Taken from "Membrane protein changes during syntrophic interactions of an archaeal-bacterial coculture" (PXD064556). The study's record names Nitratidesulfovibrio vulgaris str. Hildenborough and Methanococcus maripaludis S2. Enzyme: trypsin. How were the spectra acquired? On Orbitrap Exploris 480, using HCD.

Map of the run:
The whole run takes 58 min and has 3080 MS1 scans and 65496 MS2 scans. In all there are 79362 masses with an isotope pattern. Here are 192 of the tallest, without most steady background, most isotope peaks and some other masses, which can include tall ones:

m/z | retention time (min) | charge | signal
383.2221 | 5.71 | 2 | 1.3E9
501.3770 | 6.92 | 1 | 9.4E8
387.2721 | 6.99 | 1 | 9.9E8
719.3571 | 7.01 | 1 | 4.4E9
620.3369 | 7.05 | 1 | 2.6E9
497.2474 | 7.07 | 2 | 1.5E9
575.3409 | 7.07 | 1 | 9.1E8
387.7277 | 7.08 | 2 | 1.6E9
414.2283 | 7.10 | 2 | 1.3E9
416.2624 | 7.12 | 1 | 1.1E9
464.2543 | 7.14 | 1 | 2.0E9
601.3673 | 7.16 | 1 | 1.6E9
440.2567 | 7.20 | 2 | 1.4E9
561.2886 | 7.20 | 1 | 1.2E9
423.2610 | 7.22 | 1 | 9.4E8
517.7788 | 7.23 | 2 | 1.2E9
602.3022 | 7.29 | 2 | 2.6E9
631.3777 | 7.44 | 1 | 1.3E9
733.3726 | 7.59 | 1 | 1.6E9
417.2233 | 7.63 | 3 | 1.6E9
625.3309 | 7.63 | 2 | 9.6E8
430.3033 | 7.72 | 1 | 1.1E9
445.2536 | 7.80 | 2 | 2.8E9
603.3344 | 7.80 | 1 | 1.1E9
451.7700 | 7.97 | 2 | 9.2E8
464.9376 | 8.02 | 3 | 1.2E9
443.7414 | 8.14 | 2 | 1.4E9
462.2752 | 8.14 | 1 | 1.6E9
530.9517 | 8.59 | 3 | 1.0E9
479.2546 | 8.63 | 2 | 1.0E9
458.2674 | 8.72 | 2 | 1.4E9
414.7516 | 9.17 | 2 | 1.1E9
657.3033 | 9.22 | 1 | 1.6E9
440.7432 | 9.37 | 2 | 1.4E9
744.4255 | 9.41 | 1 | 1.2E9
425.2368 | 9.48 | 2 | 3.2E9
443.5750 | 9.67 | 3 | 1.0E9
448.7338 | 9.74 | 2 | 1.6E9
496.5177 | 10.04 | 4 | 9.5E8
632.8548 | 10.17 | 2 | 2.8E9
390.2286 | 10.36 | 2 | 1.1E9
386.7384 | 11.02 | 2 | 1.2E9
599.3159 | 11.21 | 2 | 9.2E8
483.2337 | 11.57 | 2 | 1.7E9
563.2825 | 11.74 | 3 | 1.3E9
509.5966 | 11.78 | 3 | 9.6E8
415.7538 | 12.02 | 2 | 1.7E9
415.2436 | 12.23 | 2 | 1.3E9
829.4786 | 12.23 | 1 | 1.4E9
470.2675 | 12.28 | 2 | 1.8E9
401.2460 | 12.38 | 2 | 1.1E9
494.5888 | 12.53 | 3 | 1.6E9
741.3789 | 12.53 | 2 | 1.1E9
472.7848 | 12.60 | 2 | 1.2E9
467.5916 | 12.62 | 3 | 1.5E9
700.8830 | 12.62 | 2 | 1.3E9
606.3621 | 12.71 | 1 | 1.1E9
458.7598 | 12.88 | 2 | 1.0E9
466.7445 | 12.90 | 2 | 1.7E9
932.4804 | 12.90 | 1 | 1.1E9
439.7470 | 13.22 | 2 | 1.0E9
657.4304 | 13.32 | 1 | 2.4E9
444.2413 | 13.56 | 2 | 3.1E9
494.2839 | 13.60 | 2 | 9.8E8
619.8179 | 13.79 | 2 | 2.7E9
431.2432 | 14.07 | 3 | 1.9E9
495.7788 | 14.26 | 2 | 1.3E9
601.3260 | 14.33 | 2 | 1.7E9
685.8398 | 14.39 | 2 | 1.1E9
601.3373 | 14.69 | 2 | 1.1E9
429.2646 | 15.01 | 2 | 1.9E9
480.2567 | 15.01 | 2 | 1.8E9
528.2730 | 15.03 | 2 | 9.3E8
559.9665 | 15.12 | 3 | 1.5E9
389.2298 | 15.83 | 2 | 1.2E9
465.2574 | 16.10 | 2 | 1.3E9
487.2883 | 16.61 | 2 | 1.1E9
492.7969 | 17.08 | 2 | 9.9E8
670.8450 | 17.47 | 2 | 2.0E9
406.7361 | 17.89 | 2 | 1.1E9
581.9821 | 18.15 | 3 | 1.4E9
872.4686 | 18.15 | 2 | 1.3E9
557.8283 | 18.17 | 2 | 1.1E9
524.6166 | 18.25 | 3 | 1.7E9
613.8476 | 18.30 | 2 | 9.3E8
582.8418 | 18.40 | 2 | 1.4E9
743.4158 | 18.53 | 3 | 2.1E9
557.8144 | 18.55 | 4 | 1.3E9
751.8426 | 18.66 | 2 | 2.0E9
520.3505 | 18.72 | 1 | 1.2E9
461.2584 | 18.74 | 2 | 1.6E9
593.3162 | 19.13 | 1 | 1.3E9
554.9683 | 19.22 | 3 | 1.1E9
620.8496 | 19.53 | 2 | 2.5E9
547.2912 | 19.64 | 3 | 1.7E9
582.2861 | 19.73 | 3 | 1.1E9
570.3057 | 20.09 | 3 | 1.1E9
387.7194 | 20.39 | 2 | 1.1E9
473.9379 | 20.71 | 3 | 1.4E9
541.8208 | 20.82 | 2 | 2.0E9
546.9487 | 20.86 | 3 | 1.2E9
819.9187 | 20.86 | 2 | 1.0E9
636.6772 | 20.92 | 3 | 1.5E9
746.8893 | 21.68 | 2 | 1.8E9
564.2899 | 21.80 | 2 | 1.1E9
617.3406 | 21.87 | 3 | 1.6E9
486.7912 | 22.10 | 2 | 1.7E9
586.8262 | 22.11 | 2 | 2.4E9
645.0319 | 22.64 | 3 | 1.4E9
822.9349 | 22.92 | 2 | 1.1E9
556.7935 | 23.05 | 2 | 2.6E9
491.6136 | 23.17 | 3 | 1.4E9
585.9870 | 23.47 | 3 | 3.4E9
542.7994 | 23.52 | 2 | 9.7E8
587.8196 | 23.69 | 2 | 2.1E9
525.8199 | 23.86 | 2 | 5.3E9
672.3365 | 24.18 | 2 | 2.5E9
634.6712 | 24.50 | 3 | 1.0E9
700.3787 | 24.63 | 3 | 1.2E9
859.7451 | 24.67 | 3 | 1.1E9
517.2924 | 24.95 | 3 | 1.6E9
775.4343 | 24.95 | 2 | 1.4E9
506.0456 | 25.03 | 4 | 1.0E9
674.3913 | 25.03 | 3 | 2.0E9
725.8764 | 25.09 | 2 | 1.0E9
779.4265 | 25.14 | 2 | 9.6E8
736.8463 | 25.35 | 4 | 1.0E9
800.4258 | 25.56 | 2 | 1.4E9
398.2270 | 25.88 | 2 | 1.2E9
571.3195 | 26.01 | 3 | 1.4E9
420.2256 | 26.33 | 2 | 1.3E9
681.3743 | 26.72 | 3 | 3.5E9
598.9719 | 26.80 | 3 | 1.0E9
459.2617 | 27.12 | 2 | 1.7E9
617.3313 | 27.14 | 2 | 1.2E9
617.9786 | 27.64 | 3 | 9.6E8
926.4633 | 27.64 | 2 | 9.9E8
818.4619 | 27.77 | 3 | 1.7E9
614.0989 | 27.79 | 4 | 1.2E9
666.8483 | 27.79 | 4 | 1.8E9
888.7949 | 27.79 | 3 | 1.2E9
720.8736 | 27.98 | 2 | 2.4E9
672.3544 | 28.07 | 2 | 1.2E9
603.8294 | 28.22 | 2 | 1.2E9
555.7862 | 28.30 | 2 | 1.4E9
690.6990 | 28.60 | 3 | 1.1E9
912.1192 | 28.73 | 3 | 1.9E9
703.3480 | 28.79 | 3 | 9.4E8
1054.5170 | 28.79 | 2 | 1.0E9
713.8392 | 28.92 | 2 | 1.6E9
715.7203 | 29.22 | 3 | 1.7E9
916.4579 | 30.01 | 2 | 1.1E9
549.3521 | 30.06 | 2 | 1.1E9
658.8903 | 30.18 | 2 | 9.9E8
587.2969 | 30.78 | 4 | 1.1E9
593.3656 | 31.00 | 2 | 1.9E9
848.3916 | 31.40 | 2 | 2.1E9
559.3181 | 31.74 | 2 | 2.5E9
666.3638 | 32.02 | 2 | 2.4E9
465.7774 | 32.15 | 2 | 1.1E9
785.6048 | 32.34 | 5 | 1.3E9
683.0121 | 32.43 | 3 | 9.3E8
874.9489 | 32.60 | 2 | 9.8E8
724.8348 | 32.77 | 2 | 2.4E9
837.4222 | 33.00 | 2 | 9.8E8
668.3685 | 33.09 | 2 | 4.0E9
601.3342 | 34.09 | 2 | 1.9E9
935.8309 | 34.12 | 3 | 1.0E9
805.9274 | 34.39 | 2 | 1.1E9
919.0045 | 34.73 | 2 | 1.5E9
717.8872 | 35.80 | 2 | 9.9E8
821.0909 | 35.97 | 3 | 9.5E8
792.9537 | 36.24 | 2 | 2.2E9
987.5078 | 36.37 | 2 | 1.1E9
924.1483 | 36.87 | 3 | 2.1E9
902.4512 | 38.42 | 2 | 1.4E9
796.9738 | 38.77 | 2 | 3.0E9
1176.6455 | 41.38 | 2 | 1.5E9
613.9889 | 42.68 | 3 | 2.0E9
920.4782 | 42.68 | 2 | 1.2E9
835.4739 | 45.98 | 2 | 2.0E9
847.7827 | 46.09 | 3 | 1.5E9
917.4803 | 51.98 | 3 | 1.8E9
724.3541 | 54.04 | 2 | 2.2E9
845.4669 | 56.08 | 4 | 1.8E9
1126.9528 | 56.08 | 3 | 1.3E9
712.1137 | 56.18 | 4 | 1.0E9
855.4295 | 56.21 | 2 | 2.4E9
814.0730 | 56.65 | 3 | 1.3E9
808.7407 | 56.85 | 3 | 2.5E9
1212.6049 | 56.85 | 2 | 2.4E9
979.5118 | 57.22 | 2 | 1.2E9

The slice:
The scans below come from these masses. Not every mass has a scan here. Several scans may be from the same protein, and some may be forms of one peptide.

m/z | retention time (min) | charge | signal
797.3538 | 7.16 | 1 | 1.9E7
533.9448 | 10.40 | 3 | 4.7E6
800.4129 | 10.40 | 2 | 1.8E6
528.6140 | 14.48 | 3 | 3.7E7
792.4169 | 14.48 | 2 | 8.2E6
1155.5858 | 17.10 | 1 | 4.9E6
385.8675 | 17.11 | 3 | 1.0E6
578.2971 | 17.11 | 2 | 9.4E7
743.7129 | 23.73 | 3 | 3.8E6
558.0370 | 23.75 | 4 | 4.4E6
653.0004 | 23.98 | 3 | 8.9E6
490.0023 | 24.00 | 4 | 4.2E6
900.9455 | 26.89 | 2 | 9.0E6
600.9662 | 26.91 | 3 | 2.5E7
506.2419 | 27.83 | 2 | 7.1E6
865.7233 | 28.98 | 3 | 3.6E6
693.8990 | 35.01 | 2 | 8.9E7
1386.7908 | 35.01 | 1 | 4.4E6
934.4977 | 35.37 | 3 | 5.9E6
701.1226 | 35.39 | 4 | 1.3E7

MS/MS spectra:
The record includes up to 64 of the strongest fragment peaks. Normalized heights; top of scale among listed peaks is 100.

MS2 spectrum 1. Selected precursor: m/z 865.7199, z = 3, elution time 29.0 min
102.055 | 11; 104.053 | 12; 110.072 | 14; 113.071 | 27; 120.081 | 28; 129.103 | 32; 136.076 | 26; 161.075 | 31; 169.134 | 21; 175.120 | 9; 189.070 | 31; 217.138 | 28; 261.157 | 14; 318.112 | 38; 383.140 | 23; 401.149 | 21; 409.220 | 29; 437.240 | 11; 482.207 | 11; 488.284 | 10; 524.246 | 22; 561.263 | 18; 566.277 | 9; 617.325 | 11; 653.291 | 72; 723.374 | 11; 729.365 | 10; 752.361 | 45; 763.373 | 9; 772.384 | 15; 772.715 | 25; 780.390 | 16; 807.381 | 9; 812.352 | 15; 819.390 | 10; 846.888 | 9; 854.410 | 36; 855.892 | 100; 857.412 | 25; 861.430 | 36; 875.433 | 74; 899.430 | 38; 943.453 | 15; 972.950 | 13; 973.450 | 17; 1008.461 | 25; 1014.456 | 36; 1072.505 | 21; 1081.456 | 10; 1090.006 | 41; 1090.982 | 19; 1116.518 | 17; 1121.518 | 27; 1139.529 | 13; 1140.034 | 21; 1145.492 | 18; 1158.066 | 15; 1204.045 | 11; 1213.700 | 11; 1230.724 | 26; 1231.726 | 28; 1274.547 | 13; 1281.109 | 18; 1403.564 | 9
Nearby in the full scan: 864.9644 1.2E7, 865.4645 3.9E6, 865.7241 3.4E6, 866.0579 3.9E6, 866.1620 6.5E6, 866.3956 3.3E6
Peptide call: GMEVYAWRGETNEEYYENLNK
Est. probability: 0.99
From: S-inosyl-L-homocysteine hydrolase (ahcY, Q6LYR8)
Matched peaks:
| m/z | ion |
|---|---|
| 261.157 | y(2)+ |
| 488.284 | y(4)+ |
| 617.325 | y(5)+ |
| 780.390 | y(6)+ |
| 943.453 | y(7)+ |
| 1072.505 | y(8)+ |
| 972.950 | y(15)++ |
| 1008.461 | y(16)++ |
| 1139.529 | y(18)++ |
| 1204.045 | y(19)++ |
| 189.070 | b(2)+ |
| 318.112 | b(3)+ |
| 129.103 | y(1)-H2O+ |
| 161.075 | a(2)+ |
| 102.055 | immonium E |
| 104.053 | immonium M |
| 136.076 | immonium Y |
| 973.450 | y(15)++ iso1 |
| 1140.034 | y(18)++ iso1 |
Looks chimeric with: IMGHRQPGEDYKTVHPPLEEMDFVEDYAR [z=4] - y(1)+ 175.120, y(3)+ 409.220, y(4)+ 524.246, y(5)+ 653.291, b(6)+ 723.374, y(6)+ 752.361, y(7)+ 899.430, y(8)+ 1014.456, b(10)+ 1121.518, y(9)+ 1145.492, y(10)+ 1274.547

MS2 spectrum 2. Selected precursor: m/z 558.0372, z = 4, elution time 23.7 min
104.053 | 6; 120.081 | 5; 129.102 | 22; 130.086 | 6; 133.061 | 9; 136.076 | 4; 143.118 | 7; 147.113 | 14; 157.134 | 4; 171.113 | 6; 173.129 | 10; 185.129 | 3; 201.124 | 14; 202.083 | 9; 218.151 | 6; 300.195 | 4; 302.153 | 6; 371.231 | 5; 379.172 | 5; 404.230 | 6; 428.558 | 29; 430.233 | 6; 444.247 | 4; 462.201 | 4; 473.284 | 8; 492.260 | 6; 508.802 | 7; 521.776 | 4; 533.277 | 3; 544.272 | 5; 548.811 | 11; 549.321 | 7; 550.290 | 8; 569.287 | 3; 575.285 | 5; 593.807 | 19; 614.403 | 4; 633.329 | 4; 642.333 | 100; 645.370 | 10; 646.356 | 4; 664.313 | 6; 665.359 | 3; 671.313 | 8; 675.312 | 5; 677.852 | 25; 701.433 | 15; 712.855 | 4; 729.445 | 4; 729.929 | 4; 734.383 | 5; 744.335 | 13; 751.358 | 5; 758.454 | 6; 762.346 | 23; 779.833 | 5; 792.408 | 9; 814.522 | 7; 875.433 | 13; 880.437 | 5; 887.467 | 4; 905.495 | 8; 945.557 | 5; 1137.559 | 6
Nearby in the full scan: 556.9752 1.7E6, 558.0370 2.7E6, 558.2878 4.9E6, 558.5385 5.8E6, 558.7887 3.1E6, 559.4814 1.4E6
Peptide call: SNVKDMSLAPSGHLKMEWAK
Est. probability: 0.99
From: S-inosyl-L-homocysteine hydrolase (ahcY, Q6LYR8)
Matched peaks:
| m/z | ion |
|---|---|
| 147.113 | y(1)+ |
| 218.151 | y(2)+ |
| 404.230 | y(3)+ |
| 533.277 | y(4)+ |
| 664.313 | y(5)+ |
| 792.408 | y(6)+ |
| 905.495 | y(7)+ |
| 521.776 | y(8)++ |
| 550.290 | y(9)++ |
| 593.807 | y(10)++ |
| 642.333 | y(11)++ |
| 428.558 | y(11)+++ |
| 677.852 | y(12)++ |
| 202.083 | b(2)+ |
| 544.272 | b(5)+ |
| 675.312 | b(6)+ |
| 762.346 | b(7)+ |
| 875.433 | b(8)+ |
| 129.102 | y(1)-H2O+ |
| 130.086 | y(1)-NH3+ |
| 201.124 | y(2)-NH3+ |
| 444.247 | y(7)-H2O++ |
| 633.329 | y(11)-H2O++ |
| 744.335 | b(7)-H2O+ |
| 157.134 | internal LA-CO |
| 185.129 | internal LA |
| 379.172 | internal PSGH |
| 462.201 | internal KDMS |
| 492.260 | internal PSGHL |
| 104.053 | immonium M |

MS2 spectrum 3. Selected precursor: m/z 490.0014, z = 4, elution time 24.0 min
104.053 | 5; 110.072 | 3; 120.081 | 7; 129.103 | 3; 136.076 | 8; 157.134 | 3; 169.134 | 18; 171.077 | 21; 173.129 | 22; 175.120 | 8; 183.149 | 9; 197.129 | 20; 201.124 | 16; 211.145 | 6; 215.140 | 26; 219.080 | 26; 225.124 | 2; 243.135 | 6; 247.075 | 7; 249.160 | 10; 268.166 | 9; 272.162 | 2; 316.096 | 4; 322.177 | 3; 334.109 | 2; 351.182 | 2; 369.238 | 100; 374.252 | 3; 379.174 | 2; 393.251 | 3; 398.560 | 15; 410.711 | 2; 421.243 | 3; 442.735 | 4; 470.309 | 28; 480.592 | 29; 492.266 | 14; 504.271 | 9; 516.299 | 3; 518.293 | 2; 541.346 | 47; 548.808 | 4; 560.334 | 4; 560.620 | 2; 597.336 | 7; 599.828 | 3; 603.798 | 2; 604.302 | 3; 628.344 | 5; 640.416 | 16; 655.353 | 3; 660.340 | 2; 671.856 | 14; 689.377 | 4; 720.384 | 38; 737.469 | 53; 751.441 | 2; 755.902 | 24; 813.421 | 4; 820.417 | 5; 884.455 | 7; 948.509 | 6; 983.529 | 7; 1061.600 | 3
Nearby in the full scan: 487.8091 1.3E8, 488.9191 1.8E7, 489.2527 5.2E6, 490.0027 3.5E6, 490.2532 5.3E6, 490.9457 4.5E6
Peptide call: DMSLAPSGHLKMEWAKR
Est. probability: 0.99
From: S-inosyl-L-homocysteine hydrolase (ahcY, Q6LYR8)
Matched peaks:
| m/z | ion |
|---|---|
| 175.120 | y(1)+ |
| 374.252 | y(3)+ |
| 560.334 | y(4)+ |
| 689.377 | y(5)+ |
| 820.417 | y(6)+ |
| 410.711 | y(6)++ |
| 948.509 | y(7)+ |
| 1061.600 | y(8)+ |
| 599.828 | y(9)++ |
| 628.344 | y(10)++ |
| 671.856 | y(11)++ |
| 720.384 | y(12)++ |
| 480.592 | y(12)+++ |
| 755.902 | y(13)++ |
| 504.271 | y(13)+++ |
| 247.075 | b(2)+ |
| 334.109 | b(3)+ |
| 316.096 | b(3)-H2O+ |
| 219.080 | a(2)+ |
| 272.162 | internal SLA |
| 379.174 | internal PSGH |
| 104.053 | immonium M |
| 110.072 | immonium H |
Looks chimeric with: YIPIVASAHETIR [z=3] - y(4)+ 518.293, y(5)+ 655.353, y(7)+ 813.421, y(8)+ 884.455, y(9)+ 983.529

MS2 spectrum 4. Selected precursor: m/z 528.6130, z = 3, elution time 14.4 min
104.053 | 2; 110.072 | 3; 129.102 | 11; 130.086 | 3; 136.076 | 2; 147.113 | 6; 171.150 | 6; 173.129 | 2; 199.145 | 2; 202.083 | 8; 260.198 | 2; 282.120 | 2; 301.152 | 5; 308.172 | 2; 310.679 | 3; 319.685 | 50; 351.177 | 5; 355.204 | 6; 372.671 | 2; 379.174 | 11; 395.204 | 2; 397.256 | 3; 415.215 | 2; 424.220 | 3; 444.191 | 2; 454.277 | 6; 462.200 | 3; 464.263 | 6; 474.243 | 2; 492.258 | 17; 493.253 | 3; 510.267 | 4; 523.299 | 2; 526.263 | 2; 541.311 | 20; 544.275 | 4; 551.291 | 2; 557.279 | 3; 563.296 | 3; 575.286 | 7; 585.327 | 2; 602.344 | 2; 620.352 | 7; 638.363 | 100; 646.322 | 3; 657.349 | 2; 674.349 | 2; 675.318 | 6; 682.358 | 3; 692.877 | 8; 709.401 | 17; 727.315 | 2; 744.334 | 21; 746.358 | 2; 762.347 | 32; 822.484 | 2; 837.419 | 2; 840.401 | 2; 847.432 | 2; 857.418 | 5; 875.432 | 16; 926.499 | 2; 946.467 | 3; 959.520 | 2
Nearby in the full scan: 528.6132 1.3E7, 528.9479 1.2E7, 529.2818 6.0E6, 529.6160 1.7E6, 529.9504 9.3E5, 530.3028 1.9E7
Against scan 2, the neutral mass is about 645.30 Da lighter. Shared peaks include that scan's b(2)+, b(5)+, b(6)+, b(7)+, b(8)+ and y(1)+. Moved by the same mass, divided by the ion's charge: that scan's y(7)+ to 260.198 (y(2)+ here), y(11)++ to 319.685 (y(6)++ here), y(12)++ to 355.204 (y(7)++ here).
Peptide call: SNVKDMSLAPSGHLK
Est. probability: 0.99
From: S-inosyl-L-homocysteine hydrolase (ahcY, Q6LYR8)
Matched peaks:
| m/z | ion |
|---|---|
| 147.113 | y(1)+ |
| 260.198 | y(2)+ |
| 397.256 | y(3)+ |
| 454.277 | y(4)+ |
| 541.311 | y(5)+ |
| 638.363 | y(6)+ |
| 319.685 | y(6)++ |
| 709.401 | y(7)+ |
| 355.204 | y(7)++ |
| 822.484 | y(8)+ |
| 202.083 | b(2)+ |
| 301.152 | b(3)+ |
| 544.275 | b(5)+ |
| 675.318 | b(6)+ |
| 762.347 | b(7)+ |
| 875.432 | b(8)+ |
| 946.467 | b(9)+ |
| 129.102 | y(1)-H2O+ |
| 130.086 | y(1)-NH3+ |
| 523.299 | y(5)-H2O+ |
| 620.352 | y(6)-H2O+ |
| 310.679 | y(6)-H2O++ |
| 526.263 | b(5)-H2O+ |
| 744.334 | b(7)-H2O+ |
| 372.671 | b(7)-H2O++ |
| 857.418 | b(8)-H2O+ |
| 847.432 | a(8)+ |
| 282.120 | internal SGH |
| 308.172 | internal GHL |
| 379.174 | internal PSGH |
| 395.204 | internal SGHL |
| 462.200 | internal KDMS |
| 492.258 | internal PSGHL |
| 104.053 | immonium M |
| 110.072 | immonium H |

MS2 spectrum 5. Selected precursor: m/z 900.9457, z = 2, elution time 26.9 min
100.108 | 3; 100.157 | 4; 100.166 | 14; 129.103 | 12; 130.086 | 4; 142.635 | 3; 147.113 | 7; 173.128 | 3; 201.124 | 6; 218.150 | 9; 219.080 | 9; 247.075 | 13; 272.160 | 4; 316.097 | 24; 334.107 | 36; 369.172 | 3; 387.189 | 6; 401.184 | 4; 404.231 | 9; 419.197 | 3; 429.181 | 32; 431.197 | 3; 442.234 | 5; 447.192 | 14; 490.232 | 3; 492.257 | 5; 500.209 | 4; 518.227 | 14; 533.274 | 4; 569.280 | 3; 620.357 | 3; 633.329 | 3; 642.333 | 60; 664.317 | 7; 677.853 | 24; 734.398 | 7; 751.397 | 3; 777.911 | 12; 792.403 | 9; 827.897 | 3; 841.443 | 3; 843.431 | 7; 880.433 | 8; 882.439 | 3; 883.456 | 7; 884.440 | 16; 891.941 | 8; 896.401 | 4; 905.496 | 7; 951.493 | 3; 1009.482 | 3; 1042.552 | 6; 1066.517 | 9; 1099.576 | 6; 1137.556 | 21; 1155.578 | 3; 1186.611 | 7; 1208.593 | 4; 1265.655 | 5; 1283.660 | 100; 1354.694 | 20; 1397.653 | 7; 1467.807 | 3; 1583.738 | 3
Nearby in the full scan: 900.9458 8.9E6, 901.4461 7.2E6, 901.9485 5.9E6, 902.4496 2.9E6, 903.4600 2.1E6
Compared with scan 3, the neutral mass is about 156.10 Da lighter. Recurring here: scan 3's b(2)+ and b(3)+. Moved by the same mass: scan 3's y(3)+ to 218.150 (y(2)+ here), y(4)+ to 404.231 (y(3)+ here), y(5)+ to 533.274 (y(4)+ here), y(6)+ to 664.317 (y(5)+ here), y(7)+ to 792.403 (y(6)+ here).
Peptide call: DMSLAPSGHLKMEWAK
Est. probability: 0.99
From: S-inosyl-L-homocysteine hydrolase (ahcY, Q6LYR8)
Matched peaks:
| m/z | ion |
|---|---|
| 147.113 | y(1)+ |
| 218.150 | y(2)+ |
| 404.231 | y(3)+ |
| 533.274 | y(4)+ |
| 664.317 | y(5)+ |
| 792.403 | y(6)+ |
| 905.496 | y(7)+ |
| 1042.552 | y(8)+ |
| 1099.576 | y(9)+ |
| 1186.611 | y(10)+ |
| 1283.660 | y(11)+ |
| 642.333 | y(11)++ |
| 1354.694 | y(12)+ |
| 677.853 | y(12)++ |
| 734.398 | y(13)++ |
| 777.911 | y(14)++ |
| 843.431 | y(15)++ |
| 247.075 | b(2)+ |
| 334.107 | b(3)+ |
| 447.192 | b(4)+ |
| 518.227 | b(5)+ |
| 896.401 | b(9)+ |
| 1009.482 | b(10)+ |
| 1397.653 | b(13)+ |
| 1583.738 | b(14)+ |
| 827.897 | b(15)++ |
| 129.103 | y(1)-H2O+ |
| 130.086 | y(1)-NH3+ |
| 201.124 | y(2)-NH3+ |
| 1265.655 | y(11)-H2O+ |
| 633.329 | y(11)-H2O++ |
| 316.097 | b(3)-H2O+ |
| 429.181 | b(4)-H2O+ |
| 219.080 | a(2)+ |
| 419.197 | a(4)+ |
| 490.232 | a(5)+ |
| 891.941 | p-H2O++ |
| 272.160 | internal SLA |
| 492.257 | internal PSGHL |
| 620.357 | internal PSGHLK |

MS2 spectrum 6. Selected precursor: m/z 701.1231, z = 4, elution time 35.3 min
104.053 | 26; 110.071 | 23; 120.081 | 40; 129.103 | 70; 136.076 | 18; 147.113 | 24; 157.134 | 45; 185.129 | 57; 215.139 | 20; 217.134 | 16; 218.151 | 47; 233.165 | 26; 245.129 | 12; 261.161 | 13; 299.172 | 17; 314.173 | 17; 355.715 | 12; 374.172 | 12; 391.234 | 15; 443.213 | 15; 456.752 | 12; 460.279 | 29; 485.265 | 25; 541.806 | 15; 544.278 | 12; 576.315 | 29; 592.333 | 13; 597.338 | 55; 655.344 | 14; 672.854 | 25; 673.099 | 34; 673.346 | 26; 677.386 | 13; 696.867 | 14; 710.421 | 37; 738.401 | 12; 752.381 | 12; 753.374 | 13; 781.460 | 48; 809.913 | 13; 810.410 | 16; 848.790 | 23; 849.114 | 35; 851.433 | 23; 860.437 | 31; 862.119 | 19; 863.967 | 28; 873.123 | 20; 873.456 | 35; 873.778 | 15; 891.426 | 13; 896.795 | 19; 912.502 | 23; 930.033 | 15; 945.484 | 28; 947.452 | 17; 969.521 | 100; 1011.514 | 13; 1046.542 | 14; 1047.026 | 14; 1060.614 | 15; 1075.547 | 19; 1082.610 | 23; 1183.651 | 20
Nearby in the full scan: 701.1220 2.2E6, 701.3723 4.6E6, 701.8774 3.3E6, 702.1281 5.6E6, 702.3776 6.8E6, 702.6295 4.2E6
Peptide call: IAEEFKNDKPFEGLTIGMALHLEAK
Est. probability: 0.99
From: S-inosyl-L-homocysteine hydrolase (ahcY, Q6LYR8)
Matched peaks:
| m/z | ion |
|---|---|
| 147.113 | y(1)+ |
| 218.151 | y(2)+ |
| 460.279 | y(4)+ |
| 597.338 | y(5)+ |
| 299.172 | y(5)++ |
| 710.421 | y(6)+ |
| 355.715 | y(6)++ |
| 781.460 | y(7)+ |
| 391.234 | y(7)++ |
| 261.161 | y(7)+++ |
| 912.502 | y(8)+ |
| 456.752 | y(8)++ |
| 969.521 | y(9)+ |
| 485.265 | y(9)++ |
| 1082.610 | y(10)+ |
| 541.806 | y(10)++ |
| 1183.651 | y(11)+ |
| 592.333 | y(11)++ |
| 677.386 | y(13)++ |
| 863.967 | y(16)++ |
| 576.315 | y(16)+++ |
| 873.123 | y(23)+++ |
| 896.795 | y(24)+++ |
| 672.854 | y(24)++++ |
| 185.129 | b(2)+ |
| 314.173 | b(3)+ |
| 443.213 | b(4)+ |
| 947.452 | b(8)+ |
| 1075.547 | b(9)+ |
| 753.374 | b(13)++ |
| 809.913 | b(14)++ |
| 860.437 | b(15)++ |
| 945.484 | b(17)++ |
| 862.119 | b(23)+++ |
| 129.103 | y(1)-H2O+ |
| 851.433 | b(15)-H2O++ |
| 157.134 | a(2)+ |
| 696.867 | p-NH3++++ |
| 215.139 | internal LT |
| 217.134 | internal PF-CO |
| 245.129 | internal PF |
| 374.172 | internal PFE |
| 544.278 | internal PFEGL |
| 104.053 | immonium M |
| 110.071 | immonium H |
| 120.081 | immonium F |
| 673.099 | y(24)++++ iso1 |
| 673.346 | y(24)++++ iso2 |
| 810.410 | b(14)++ iso1 |
| 873.456 | y(23)+++ iso1 |

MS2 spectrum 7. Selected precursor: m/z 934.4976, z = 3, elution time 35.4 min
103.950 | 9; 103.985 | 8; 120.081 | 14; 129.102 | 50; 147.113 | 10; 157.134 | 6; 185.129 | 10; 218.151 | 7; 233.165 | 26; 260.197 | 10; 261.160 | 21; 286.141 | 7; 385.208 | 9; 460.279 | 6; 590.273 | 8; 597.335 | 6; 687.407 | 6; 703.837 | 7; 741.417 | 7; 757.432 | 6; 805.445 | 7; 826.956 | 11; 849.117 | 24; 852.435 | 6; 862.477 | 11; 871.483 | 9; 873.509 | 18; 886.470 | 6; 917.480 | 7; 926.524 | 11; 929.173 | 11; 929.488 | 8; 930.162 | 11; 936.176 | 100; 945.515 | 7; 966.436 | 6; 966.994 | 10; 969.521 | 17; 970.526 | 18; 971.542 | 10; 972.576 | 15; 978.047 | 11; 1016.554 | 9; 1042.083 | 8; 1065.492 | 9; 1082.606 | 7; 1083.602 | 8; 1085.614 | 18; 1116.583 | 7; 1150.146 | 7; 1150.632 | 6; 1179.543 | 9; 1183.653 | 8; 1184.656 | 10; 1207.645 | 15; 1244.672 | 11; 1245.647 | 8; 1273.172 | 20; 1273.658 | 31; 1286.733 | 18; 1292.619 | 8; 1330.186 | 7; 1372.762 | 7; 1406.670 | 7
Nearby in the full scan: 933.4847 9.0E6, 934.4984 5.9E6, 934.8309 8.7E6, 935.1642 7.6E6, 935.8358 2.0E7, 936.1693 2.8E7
Same neutral mass as scan 6, in a different charge state and at about the same time. Shared peaks include that scan's b(2)+, y(1)+, y(2)+, y(4)+, y(5)+, y(9)+, y(10)+ and y(11)+.
Peptide call: IAEEFKNDKPFEGLTIGMALHLEAK
Est. probability: 0.90
From: S-inosyl-L-homocysteine hydrolase (ahcY, Q6LYR8)
Matched peaks:
| m/z | ion |
|---|---|
| 147.113 | y(1)+ |
| 218.151 | y(2)+ |
| 460.279 | y(4)+ |
| 597.335 | y(5)+ |
| 969.521 | y(9)+ |
| 1082.606 | y(10)+ |
| 1183.653 | y(11)+ |
| 185.129 | b(2)+ |
| 129.102 | y(1)-H2O+ |
| 157.134 | a(2)+ |
| 120.081 | immonium F |
| 970.526 | y(9)+ iso1 |
| 1083.602 | y(10)+ iso1 |
| 1184.656 | y(11)+ iso1 |

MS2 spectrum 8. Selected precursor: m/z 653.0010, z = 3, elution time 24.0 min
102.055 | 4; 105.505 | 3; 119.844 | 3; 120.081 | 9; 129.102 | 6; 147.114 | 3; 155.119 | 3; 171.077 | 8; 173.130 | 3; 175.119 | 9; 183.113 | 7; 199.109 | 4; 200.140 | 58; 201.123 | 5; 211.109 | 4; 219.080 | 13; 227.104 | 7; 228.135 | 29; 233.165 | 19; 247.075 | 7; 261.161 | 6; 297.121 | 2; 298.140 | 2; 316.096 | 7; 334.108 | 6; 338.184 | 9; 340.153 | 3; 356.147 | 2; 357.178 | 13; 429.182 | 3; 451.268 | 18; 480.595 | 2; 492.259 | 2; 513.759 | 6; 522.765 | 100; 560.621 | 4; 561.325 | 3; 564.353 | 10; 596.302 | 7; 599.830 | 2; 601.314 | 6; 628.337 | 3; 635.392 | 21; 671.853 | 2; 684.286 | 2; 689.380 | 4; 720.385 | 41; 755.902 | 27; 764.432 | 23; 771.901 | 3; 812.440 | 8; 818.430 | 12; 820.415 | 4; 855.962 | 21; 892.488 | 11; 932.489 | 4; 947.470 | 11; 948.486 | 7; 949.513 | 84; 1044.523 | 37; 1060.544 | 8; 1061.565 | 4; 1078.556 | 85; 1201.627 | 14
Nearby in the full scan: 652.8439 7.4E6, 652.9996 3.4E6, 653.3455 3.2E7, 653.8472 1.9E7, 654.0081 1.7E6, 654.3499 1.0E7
Same neutral mass as scan 3, in a different charge state and at about the same time. Shared peaks include that scan's y(1)+, y(5)+, y(6)+, y(9)++, y(10)++, y(11)++, y(12)++ and y(13)++.
Peptide call: DMSLAPSGHLKMEWAKR
Est. probability: 0.99
From: S-inosyl-L-homocysteine hydrolase (ahcY, Q6LYR8)
Matched peaks:
| m/z | ion |
|---|---|
| 175.119 | y(1)+ |
| 689.380 | y(5)+ |
| 820.415 | y(6)+ |
| 599.830 | y(9)++ |
| 628.337 | y(10)++ |
| 671.853 | y(11)++ |
| 720.385 | y(12)++ |
| 755.902 | y(13)++ |
| 812.440 | y(14)++ |
| 855.962 | y(15)++ |
| 247.075 | b(2)+ |
| 334.108 | b(3)+ |
| 316.096 | b(3)-H2O+ |
| 429.182 | b(4)-H2O+ |
| 219.080 | a(2)+ |
| 102.055 | immonium E |
Looks chimeric with: NLEGQEAIIYR [z=2] - b(2)+ 228.135, y(2)+ 338.184, b(3)+ 357.178, y(3)+ 451.268, y(4)+ 564.353, y(5)+ 635.392, y(6)+ 764.432, y(7)+ 892.488, y(8)+ 949.513, y(9)+ 1078.556

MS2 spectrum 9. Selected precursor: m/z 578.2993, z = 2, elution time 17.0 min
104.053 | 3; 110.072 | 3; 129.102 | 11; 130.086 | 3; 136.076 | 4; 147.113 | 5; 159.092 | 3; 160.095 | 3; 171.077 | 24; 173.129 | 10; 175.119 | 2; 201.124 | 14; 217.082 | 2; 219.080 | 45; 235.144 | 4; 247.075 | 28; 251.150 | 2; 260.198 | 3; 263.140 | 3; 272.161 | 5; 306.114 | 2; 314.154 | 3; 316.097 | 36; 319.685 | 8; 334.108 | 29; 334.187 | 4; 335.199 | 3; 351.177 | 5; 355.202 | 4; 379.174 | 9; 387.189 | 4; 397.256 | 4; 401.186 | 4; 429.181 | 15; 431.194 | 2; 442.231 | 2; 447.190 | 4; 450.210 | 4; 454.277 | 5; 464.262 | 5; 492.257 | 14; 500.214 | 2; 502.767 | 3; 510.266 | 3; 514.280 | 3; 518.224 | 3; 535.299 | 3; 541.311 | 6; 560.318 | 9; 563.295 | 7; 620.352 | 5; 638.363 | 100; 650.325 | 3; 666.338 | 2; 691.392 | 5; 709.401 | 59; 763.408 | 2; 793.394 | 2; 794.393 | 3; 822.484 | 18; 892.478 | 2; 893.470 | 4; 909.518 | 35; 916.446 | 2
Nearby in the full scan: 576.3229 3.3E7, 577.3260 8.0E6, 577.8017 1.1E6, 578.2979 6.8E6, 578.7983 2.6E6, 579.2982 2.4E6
Against scan 4, this peptide measures about 428.23 Da lighter. Recurring here: that scan's y(3)+, y(4)+, y(5)+, y(6)+, y(6)++, y(7)+, y(7)++ and y(8)+. Moved by the same mass: scan 4's b(7)+ to 334.108 (b(3)+ here), b(8)+ to 447.190 (b(4)+ here), b(9)+ to 518.224 (b(5)+ here).
Peptide call: DMSLAPSGHLK
Est. probability: 0.99
From: S-inosyl-L-homocysteine hydrolase (ahcY, Q6LYR8)
Matched peaks:
| m/z | ion |
|---|---|
| 147.113 | y(1)+ |
| 260.198 | y(2)+ |
| 397.256 | y(3)+ |
| 454.277 | y(4)+ |
| 541.311 | y(5)+ |
| 638.363 | y(6)+ |
| 319.685 | y(6)++ |
| 709.401 | y(7)+ |
| 355.202 | y(7)++ |
| 822.484 | y(8)+ |
| 909.518 | y(9)+ |
| 247.075 | b(2)+ |
| 334.108 | b(3)+ |
| 447.190 | b(4)+ |
| 518.224 | b(5)+ |
| 129.102 | y(1)-H2O+ |
| 130.086 | y(1)-NH3+ |
| 620.352 | y(6)-H2O+ |
| 691.392 | y(7)-H2O+ |
| 316.097 | b(3)-H2O+ |
| 429.181 | b(4)-H2O+ |
| 500.214 | b(5)-H2O+ |
| 219.080 | a(2)+ |
| 306.114 | a(3)+ |
| 173.129 | internal SL-CO |
| 201.124 | internal SL |
| 251.150 | internal HL |
| 272.161 | internal SLA |
| 379.174 | internal PSGH |
| 492.257 | internal PSGHL |
| 104.053 | immonium M |
| 110.072 | immonium H |

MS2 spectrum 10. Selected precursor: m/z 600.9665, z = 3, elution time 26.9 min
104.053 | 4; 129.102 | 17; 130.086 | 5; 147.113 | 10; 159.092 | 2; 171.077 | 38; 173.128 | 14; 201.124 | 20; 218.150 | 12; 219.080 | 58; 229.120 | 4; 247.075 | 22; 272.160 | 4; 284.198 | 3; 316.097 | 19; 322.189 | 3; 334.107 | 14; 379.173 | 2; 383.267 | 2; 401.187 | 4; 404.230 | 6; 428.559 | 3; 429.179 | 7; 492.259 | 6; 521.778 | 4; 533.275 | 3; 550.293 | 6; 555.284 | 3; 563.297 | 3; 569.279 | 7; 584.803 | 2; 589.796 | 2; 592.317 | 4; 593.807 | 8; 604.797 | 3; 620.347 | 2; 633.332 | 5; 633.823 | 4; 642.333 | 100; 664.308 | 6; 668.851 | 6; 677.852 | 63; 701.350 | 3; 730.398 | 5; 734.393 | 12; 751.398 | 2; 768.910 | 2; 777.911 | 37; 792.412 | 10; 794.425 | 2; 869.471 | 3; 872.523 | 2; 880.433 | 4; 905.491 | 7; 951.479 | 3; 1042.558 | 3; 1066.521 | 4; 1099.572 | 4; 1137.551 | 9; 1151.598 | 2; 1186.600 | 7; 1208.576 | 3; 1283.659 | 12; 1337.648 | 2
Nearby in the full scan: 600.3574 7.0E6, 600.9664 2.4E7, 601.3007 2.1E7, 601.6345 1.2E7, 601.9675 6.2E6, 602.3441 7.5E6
Same neutral mass as scan 5, at another charge and at about the same time. Recurring here: scan 5's y(8)+, y(9)+, y(10)+, y(11)+, y(11)++, y(12)++, y(13)++ and y(14)++.
Peptide call: DMSLAPSGHLKMEWAK
Est. probability: 0.99
From: S-inosyl-L-homocysteine hydrolase (ahcY, Q6LYR8)
Matched peaks:
| m/z | ion |
|---|---|
| 147.113 | y(1)+ |
| 218.150 | y(2)+ |
| 404.230 | y(3)+ |
| 533.275 | y(4)+ |
| 664.308 | y(5)+ |
| 792.412 | y(6)+ |
| 905.491 | y(7)+ |
| 1042.558 | y(8)+ |
| 521.778 | y(8)++ |
| 1099.572 | y(9)+ |
| 550.293 | y(9)++ |
| 1186.600 | y(10)+ |
| 593.807 | y(10)++ |
| 1283.659 | y(11)+ |
| 642.333 | y(11)++ |
| 677.852 | y(12)++ |
| 734.393 | y(13)++ |
| 777.911 | y(14)++ |
| 247.075 | b(2)+ |
| 334.107 | b(3)+ |
| 129.102 | y(1)-H2O+ |
| 130.086 | y(1)-NH3+ |
| 201.124 | y(2)-NH3+ |
| 584.803 | y(10)-H2O++ |
| 633.332 | y(11)-H2O++ |
| 633.823 | y(11)-NH3++ |
| 668.851 | y(12)-H2O++ |
| 768.910 | y(14)-H2O++ |
| 316.097 | b(3)-H2O+ |
| 429.179 | b(4)-H2O+ |
| 219.080 | a(2)+ |
| 272.160 | internal SLA |
| 379.173 | internal PSGH |
| 492.259 | internal PSGHL |
| 104.053 | immonium M |
| 159.092 | immonium W |

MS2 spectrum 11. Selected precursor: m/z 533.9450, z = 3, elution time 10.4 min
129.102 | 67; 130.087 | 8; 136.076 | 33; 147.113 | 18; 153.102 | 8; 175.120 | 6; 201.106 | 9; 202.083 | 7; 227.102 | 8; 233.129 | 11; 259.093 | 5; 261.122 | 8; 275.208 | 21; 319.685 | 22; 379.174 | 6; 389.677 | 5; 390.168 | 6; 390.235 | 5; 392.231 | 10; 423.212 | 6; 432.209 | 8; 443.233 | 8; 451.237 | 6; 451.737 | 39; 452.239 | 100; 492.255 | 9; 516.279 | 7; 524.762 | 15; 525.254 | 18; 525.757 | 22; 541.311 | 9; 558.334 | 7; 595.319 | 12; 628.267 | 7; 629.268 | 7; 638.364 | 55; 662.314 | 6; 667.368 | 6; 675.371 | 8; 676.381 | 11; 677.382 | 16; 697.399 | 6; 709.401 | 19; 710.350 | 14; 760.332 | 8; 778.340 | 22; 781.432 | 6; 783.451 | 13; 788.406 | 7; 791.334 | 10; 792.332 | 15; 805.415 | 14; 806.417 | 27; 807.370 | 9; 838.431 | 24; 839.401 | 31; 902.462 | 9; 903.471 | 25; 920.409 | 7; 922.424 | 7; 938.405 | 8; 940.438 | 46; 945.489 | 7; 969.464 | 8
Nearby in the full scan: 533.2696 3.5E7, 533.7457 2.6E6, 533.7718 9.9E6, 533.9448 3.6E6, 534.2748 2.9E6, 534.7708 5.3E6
Relative to scan 4, the neutral mass is about 16.00 Da heavier. The peaks in common include that scan's b(2)+, y(1)+, y(5)+, y(6)+, y(6)++ and y(7)+. Shifted by that mass: scan 4's b(7)+ to 778.340.
Peptide call: SNVKDM[+15.9949]SLAPSGHLK
Est. probability: 0.90
From: S-inosyl-L-homocysteine hydrolase (ahcY, Q6LYR8)
Matched peaks:
| m/z | ion |
|---|---|
| 147.113 | y(1)+ |
| 541.311 | y(5)+ |
| 638.364 | y(6)+ |
| 319.685 | y(6)++ |
| 709.401 | y(7)+ |
| 202.083 | b(2)+ |
| 778.340 | b(7)+ |
| 389.677 | b(7)++ |
| 129.102 | y(1)-H2O+ |
| 130.087 | y(1)-NH3+ |
| 760.332 | b(7)-H2O+ |

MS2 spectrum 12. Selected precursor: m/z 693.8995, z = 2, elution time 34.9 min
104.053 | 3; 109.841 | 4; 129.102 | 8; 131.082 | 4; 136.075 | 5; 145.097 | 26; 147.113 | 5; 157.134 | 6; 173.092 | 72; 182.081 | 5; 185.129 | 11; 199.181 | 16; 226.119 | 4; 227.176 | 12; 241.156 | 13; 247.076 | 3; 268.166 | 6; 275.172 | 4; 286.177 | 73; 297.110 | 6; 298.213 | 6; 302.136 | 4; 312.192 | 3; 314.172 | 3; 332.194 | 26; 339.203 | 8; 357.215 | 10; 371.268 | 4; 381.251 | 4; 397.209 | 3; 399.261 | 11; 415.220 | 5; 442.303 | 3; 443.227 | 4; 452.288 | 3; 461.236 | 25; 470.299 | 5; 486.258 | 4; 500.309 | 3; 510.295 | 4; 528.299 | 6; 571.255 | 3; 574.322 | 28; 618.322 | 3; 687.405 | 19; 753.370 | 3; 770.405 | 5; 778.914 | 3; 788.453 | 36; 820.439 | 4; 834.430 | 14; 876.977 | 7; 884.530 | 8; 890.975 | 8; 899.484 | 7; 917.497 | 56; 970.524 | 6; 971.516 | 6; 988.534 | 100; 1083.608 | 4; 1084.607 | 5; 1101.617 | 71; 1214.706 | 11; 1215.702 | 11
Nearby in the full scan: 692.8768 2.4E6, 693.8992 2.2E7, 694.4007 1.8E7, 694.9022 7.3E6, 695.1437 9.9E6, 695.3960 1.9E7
Peptide call: TAILAETLLEGGAK
Est. probability: 0.99
From: S-inosyl-L-homocysteine hydrolase (ahcY, Q6LYR8)
Matched peaks:
| m/z | ion |
|---|---|
| 147.113 | y(1)+ |
| 275.172 | y(3)+ |
| 332.194 | y(4)+ |
| 461.236 | y(5)+ |
| 574.322 | y(6)+ |
| 687.405 | y(7)+ |
| 788.453 | y(8)+ |
| 917.497 | y(9)+ |
| 988.534 | y(10)+ |
| 1101.617 | y(11)+ |
| 1214.706 | y(12)+ |
| 173.092 | b(2)+ |
| 286.177 | b(3)+ |
| 399.261 | b(4)+ |
| 470.299 | b(5)+ |
| 129.102 | y(1)-H2O+ |
| 443.227 | y(5)-H2O+ |
| 899.484 | y(9)-H2O+ |
| 970.524 | y(10)-H2O+ |
| 971.516 | y(10)-NH3+ |
| 486.258 | y(10)-NH3++ |
| 1083.608 | y(11)-H2O+ |
| 268.166 | b(3)-H2O+ |
| 381.251 | b(4)-H2O+ |
| 452.288 | b(5)-H2O+ |
| 145.097 | a(2)+ |
| 371.268 | a(4)+ |
| 442.303 | a(5)+ |
| 157.134 | internal AI-CO |
| 185.129 | internal AI |
| 199.181 | internal IL-CO |
| 227.176 | internal IL |
| 298.213 | internal AIL |
| 302.136 | internal AET |
| 314.172 | internal LAE |
| 415.220 | internal LAET |
| 1084.607 | y(11)-H2O+ iso1 |
| 1215.702 | y(12)+ iso1 |

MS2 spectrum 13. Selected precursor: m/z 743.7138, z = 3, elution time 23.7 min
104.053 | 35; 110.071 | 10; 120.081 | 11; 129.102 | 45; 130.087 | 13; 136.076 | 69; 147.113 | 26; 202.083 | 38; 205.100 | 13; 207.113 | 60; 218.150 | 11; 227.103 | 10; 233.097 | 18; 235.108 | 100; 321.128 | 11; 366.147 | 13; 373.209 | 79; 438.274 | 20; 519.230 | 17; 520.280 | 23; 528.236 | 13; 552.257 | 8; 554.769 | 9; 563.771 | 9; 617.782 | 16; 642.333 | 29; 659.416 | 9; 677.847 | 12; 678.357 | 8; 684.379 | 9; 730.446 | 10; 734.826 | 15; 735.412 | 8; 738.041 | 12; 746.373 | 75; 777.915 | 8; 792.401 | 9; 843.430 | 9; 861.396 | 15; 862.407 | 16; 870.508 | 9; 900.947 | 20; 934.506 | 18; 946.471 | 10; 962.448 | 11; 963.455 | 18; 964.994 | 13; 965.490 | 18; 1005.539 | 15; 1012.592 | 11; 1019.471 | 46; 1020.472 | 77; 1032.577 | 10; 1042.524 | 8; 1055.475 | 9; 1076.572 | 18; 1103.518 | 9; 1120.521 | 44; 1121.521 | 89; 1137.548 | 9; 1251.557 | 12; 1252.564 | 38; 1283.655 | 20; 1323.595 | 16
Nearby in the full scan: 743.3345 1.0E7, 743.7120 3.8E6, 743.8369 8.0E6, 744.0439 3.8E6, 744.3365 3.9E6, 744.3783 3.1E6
Same neutral mass as scan 2, in a different charge state and at about the same time. Shared peaks include scan 2's b(2)+, y(1)+, y(2)+, y(6)+, y(11)++ and y(12)++.
Peptide call: SNVKDMSLAPSGHLKMEWAK
Est. probability: 0.99
From: S-inosyl-L-homocysteine hydrolase (ahcY, Q6LYR8)
Matched peaks:
| m/z | ion |
|---|---|
| 147.113 | y(1)+ |
| 218.150 | y(2)+ |
| 792.401 | y(6)+ |
| 1283.655 | y(11)+ |
| 642.333 | y(11)++ |
| 677.847 | y(12)++ |
| 777.915 | y(14)++ |
| 843.430 | y(15)++ |
| 900.947 | y(16)++ |
| 964.994 | y(17)++ |
| 202.083 | b(2)+ |
| 946.471 | b(9)+ |
| 129.102 | y(1)-H2O+ |
| 130.087 | y(1)-NH3+ |
| 738.041 | p-NH3+++ |
| 104.053 | immonium M |
| 110.071 | immonium H |
| 965.490 | y(17)++ iso1 |
Looks chimeric with: YAMTGTDPEFPEK [z=2] - b(2)+ 235.108, b(3)+ 366.147, y(3)+ 373.209, y(4)+ 520.280, y(6)+ 746.373, y(7)+ 861.396, y(8)+ 962.448, y(9)+ 1019.471, y(10)+ 1120.521, y(11)+ 1251.557

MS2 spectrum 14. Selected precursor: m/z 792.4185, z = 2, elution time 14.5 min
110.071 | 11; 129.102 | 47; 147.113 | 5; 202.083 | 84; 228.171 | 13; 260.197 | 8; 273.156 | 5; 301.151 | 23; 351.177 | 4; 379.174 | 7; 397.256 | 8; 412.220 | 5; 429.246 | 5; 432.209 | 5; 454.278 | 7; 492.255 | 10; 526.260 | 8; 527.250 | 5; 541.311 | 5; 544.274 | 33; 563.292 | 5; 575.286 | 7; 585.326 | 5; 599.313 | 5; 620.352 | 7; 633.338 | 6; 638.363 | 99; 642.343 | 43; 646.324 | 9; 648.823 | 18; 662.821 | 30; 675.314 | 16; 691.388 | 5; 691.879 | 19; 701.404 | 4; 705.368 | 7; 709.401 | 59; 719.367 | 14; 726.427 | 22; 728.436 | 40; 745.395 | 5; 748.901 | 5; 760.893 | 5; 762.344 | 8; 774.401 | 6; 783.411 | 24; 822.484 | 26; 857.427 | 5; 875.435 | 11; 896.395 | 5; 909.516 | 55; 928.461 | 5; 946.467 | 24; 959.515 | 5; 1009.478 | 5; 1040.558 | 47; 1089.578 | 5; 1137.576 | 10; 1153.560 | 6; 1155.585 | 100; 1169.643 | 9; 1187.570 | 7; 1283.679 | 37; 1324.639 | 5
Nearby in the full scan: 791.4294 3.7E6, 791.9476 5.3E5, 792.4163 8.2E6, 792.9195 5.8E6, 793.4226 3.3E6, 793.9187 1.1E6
The same neutral mass as scan 4, in a different charge state and at about the same time. Shared peaks include scan 4's y(1)+, y(2)+, y(3)+, y(4)+, y(5)+, y(6)+, y(7)+ and y(8)+.
Peptide call: SNVKDMSLAPSGHLK
Est. probability: 0.99
From: S-inosyl-L-homocysteine hydrolase (ahcY, Q6LYR8)
Matched peaks:
| m/z | ion |
|---|---|
| 147.113 | y(1)+ |
| 260.197 | y(2)+ |
| 397.256 | y(3)+ |
| 454.278 | y(4)+ |
| 541.311 | y(5)+ |
| 638.363 | y(6)+ |
| 709.401 | y(7)+ |
| 822.484 | y(8)+ |
| 909.516 | y(9)+ |
| 1040.558 | y(10)+ |
| 1155.585 | y(11)+ |
| 1283.679 | y(12)+ |
| 642.343 | y(12)++ |
| 691.879 | y(13)++ |
| 748.901 | y(14)++ |
| 202.083 | b(2)+ |
| 301.151 | b(3)+ |
| 429.246 | b(4)+ |
| 544.274 | b(5)+ |
| 675.314 | b(6)+ |
| 762.344 | b(7)+ |
| 875.435 | b(8)+ |
| 946.467 | b(9)+ |
| 1187.570 | b(12)+ |
| 1324.639 | b(13)+ |
| 662.821 | b(13)++ |
| 719.367 | b(14)++ |
| 129.102 | y(1)-H2O+ |
| 620.352 | y(6)-H2O+ |
| 691.388 | y(7)-H2O+ |
| 1137.576 | y(11)-H2O+ |
| 633.338 | y(12)-H2O++ |
| 412.220 | b(4)-NH3+ |
| 526.260 | b(5)-H2O+ |
| 527.250 | b(5)-NH3+ |
| 857.427 | b(8)-H2O+ |
| 928.461 | b(9)-H2O+ |
| 273.156 | a(3)+ |
| 783.411 | p-H2O++ |
| 228.171 | internal VK |
| 379.174 | internal PSGH |
| 492.255 | internal PSGHL |
| 110.071 | immonium H |

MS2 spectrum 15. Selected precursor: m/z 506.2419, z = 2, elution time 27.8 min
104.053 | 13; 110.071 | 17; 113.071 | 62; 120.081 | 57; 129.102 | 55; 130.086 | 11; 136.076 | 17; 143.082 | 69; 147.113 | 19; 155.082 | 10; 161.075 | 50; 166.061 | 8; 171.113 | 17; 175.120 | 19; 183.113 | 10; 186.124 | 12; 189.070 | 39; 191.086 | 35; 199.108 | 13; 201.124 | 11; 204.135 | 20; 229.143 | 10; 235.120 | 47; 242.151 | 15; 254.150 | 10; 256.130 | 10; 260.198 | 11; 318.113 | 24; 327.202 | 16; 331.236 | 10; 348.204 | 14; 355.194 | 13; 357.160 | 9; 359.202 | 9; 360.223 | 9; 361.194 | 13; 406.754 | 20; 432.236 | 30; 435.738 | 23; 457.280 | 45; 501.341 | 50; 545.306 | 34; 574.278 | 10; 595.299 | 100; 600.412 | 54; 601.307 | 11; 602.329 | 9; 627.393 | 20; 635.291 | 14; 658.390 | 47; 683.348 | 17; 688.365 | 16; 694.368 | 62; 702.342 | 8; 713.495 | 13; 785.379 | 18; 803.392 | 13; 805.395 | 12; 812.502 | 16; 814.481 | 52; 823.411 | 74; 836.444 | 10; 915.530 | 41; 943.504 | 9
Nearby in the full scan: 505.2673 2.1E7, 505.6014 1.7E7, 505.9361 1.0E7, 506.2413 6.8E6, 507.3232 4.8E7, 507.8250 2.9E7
Peptide call: GMEVYAWR
Est. probability: 0.99
From: S-inosyl-L-homocysteine hydrolase (ahcY, Q6LYR8)
Matched peaks:
| m/z | ion |
|---|---|
| 175.120 | y(1)+ |
| 432.236 | y(3)+ |
| 595.299 | y(4)+ |
| 694.368 | y(5)+ |
| 823.411 | y(6)+ |
| 189.070 | b(2)+ |
| 318.113 | b(3)+ |
| 805.395 | y(6)-H2O+ |
| 161.075 | a(2)+ |
| 104.053 | immonium M |
| 136.076 | immonium Y |

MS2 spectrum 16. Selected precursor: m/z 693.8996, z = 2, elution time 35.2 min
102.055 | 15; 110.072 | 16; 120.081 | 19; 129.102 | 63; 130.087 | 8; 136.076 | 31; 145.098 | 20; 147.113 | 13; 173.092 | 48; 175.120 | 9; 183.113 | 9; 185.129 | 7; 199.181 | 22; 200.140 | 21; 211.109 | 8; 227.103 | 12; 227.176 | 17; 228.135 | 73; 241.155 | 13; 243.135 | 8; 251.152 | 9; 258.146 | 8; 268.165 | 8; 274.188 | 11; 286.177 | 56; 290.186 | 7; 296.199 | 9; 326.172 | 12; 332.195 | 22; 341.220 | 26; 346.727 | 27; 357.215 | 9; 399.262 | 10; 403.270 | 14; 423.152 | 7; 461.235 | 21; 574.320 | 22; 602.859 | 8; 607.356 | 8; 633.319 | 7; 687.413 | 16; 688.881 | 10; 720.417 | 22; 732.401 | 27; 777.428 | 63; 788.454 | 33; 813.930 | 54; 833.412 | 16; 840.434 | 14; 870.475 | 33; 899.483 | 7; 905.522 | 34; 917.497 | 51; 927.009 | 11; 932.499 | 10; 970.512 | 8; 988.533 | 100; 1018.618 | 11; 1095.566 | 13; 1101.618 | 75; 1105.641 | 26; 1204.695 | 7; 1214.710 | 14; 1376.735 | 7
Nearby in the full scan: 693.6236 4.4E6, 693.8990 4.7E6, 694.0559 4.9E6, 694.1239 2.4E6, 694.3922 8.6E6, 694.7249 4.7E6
Same precursor as scan 12 and at about the same time. The peaks in common include scan 12's y(4)+, y(5)+, y(6)+, y(8)+, y(9)+, y(10)+, y(11)+ and y(12)+.
Peptide call: TAILAETLLEGGAK
Est. probability: 0.99
From: S-inosyl-L-homocysteine hydrolase (ahcY, Q6LYR8)
Matched peaks:
| m/z | ion |
|---|---|
| 147.113 | y(1)+ |
| 332.195 | y(4)+ |
| 461.235 | y(5)+ |
| 574.320 | y(6)+ |
| 788.454 | y(8)+ |
| 917.497 | y(9)+ |
| 988.533 | y(10)+ |
| 1101.618 | y(11)+ |
| 1214.710 | y(12)+ |
| 173.092 | b(2)+ |
| 286.177 | b(3)+ |
| 399.262 | b(4)+ |
| 129.102 | y(1)-H2O+ |
| 130.087 | y(1)-NH3+ |
| 200.140 | y(2)-H2O+ |
| 258.146 | y(3)-NH3+ |
| 899.483 | y(9)-H2O+ |
| 268.165 | b(3)-H2O+ |
| 145.098 | a(2)+ |
| 102.055 | immonium E |
Looks chimeric with: INILYSGDVSLKGPSFTIR [z=3] - y(1)+ 175.120, b(2)+ 228.135, b(3)+ 341.220, y(7)+ 777.428, y(8)+ 905.522, y(10)+ 1105.641

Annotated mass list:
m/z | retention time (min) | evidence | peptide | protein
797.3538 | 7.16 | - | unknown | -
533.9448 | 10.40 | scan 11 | SNVKDM[+15.9949]SLAPSGHLK | ahcY
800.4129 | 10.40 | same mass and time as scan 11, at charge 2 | SNVKDM[+15.9949]SLAPSGHLK | ahcY
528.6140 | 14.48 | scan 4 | SNVKDMSLAPSGHLK | ahcY
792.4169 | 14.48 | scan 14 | SNVKDMSLAPSGHLK | ahcY
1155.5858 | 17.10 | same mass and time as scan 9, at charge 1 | DMSLAPSGHLK | ahcY
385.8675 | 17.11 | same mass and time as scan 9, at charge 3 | DMSLAPSGHLK | ahcY
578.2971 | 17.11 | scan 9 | DMSLAPSGHLK | ahcY
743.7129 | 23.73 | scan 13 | SNVKDMSLAPSGHLKMEWAK | ahcY
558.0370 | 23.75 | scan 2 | SNVKDMSLAPSGHLKMEWAK | ahcY
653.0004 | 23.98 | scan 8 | DMSLAPSGHLKMEWAKR | ahcY
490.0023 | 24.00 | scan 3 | DMSLAPSGHLKMEWAKR | ahcY
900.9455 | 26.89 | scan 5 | DMSLAPSGHLKMEWAK | ahcY
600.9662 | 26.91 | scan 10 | DMSLAPSGHLKMEWAK | ahcY
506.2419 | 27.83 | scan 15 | GMEVYAWR | ahcY
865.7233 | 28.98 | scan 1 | GMEVYAWRGETNEEYYENLNK | ahcY
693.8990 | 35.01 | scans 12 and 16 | TAILAETLLEGGAK | ahcY
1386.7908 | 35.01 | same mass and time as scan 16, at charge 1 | TAILAETLLEGGAK | ahcY
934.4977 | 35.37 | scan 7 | IAEEFKNDKPFEGLTIGMALHLEAK | ahcY
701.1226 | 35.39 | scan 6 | IAEEFKNDKPFEGLTIGMALHLEAK | ahcY

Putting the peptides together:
- Scans 1, 2, 3, 4, 5, 6, 7, 8, 9, 10, 11, 12, 13, 14, 15 and 16: 9 peptides of S-inosyl-L-homocysteine hydrolase (ahcY, Q6LYR8). These scans cover residues 2-22, 30-68 and 91-111 of its 415 residues.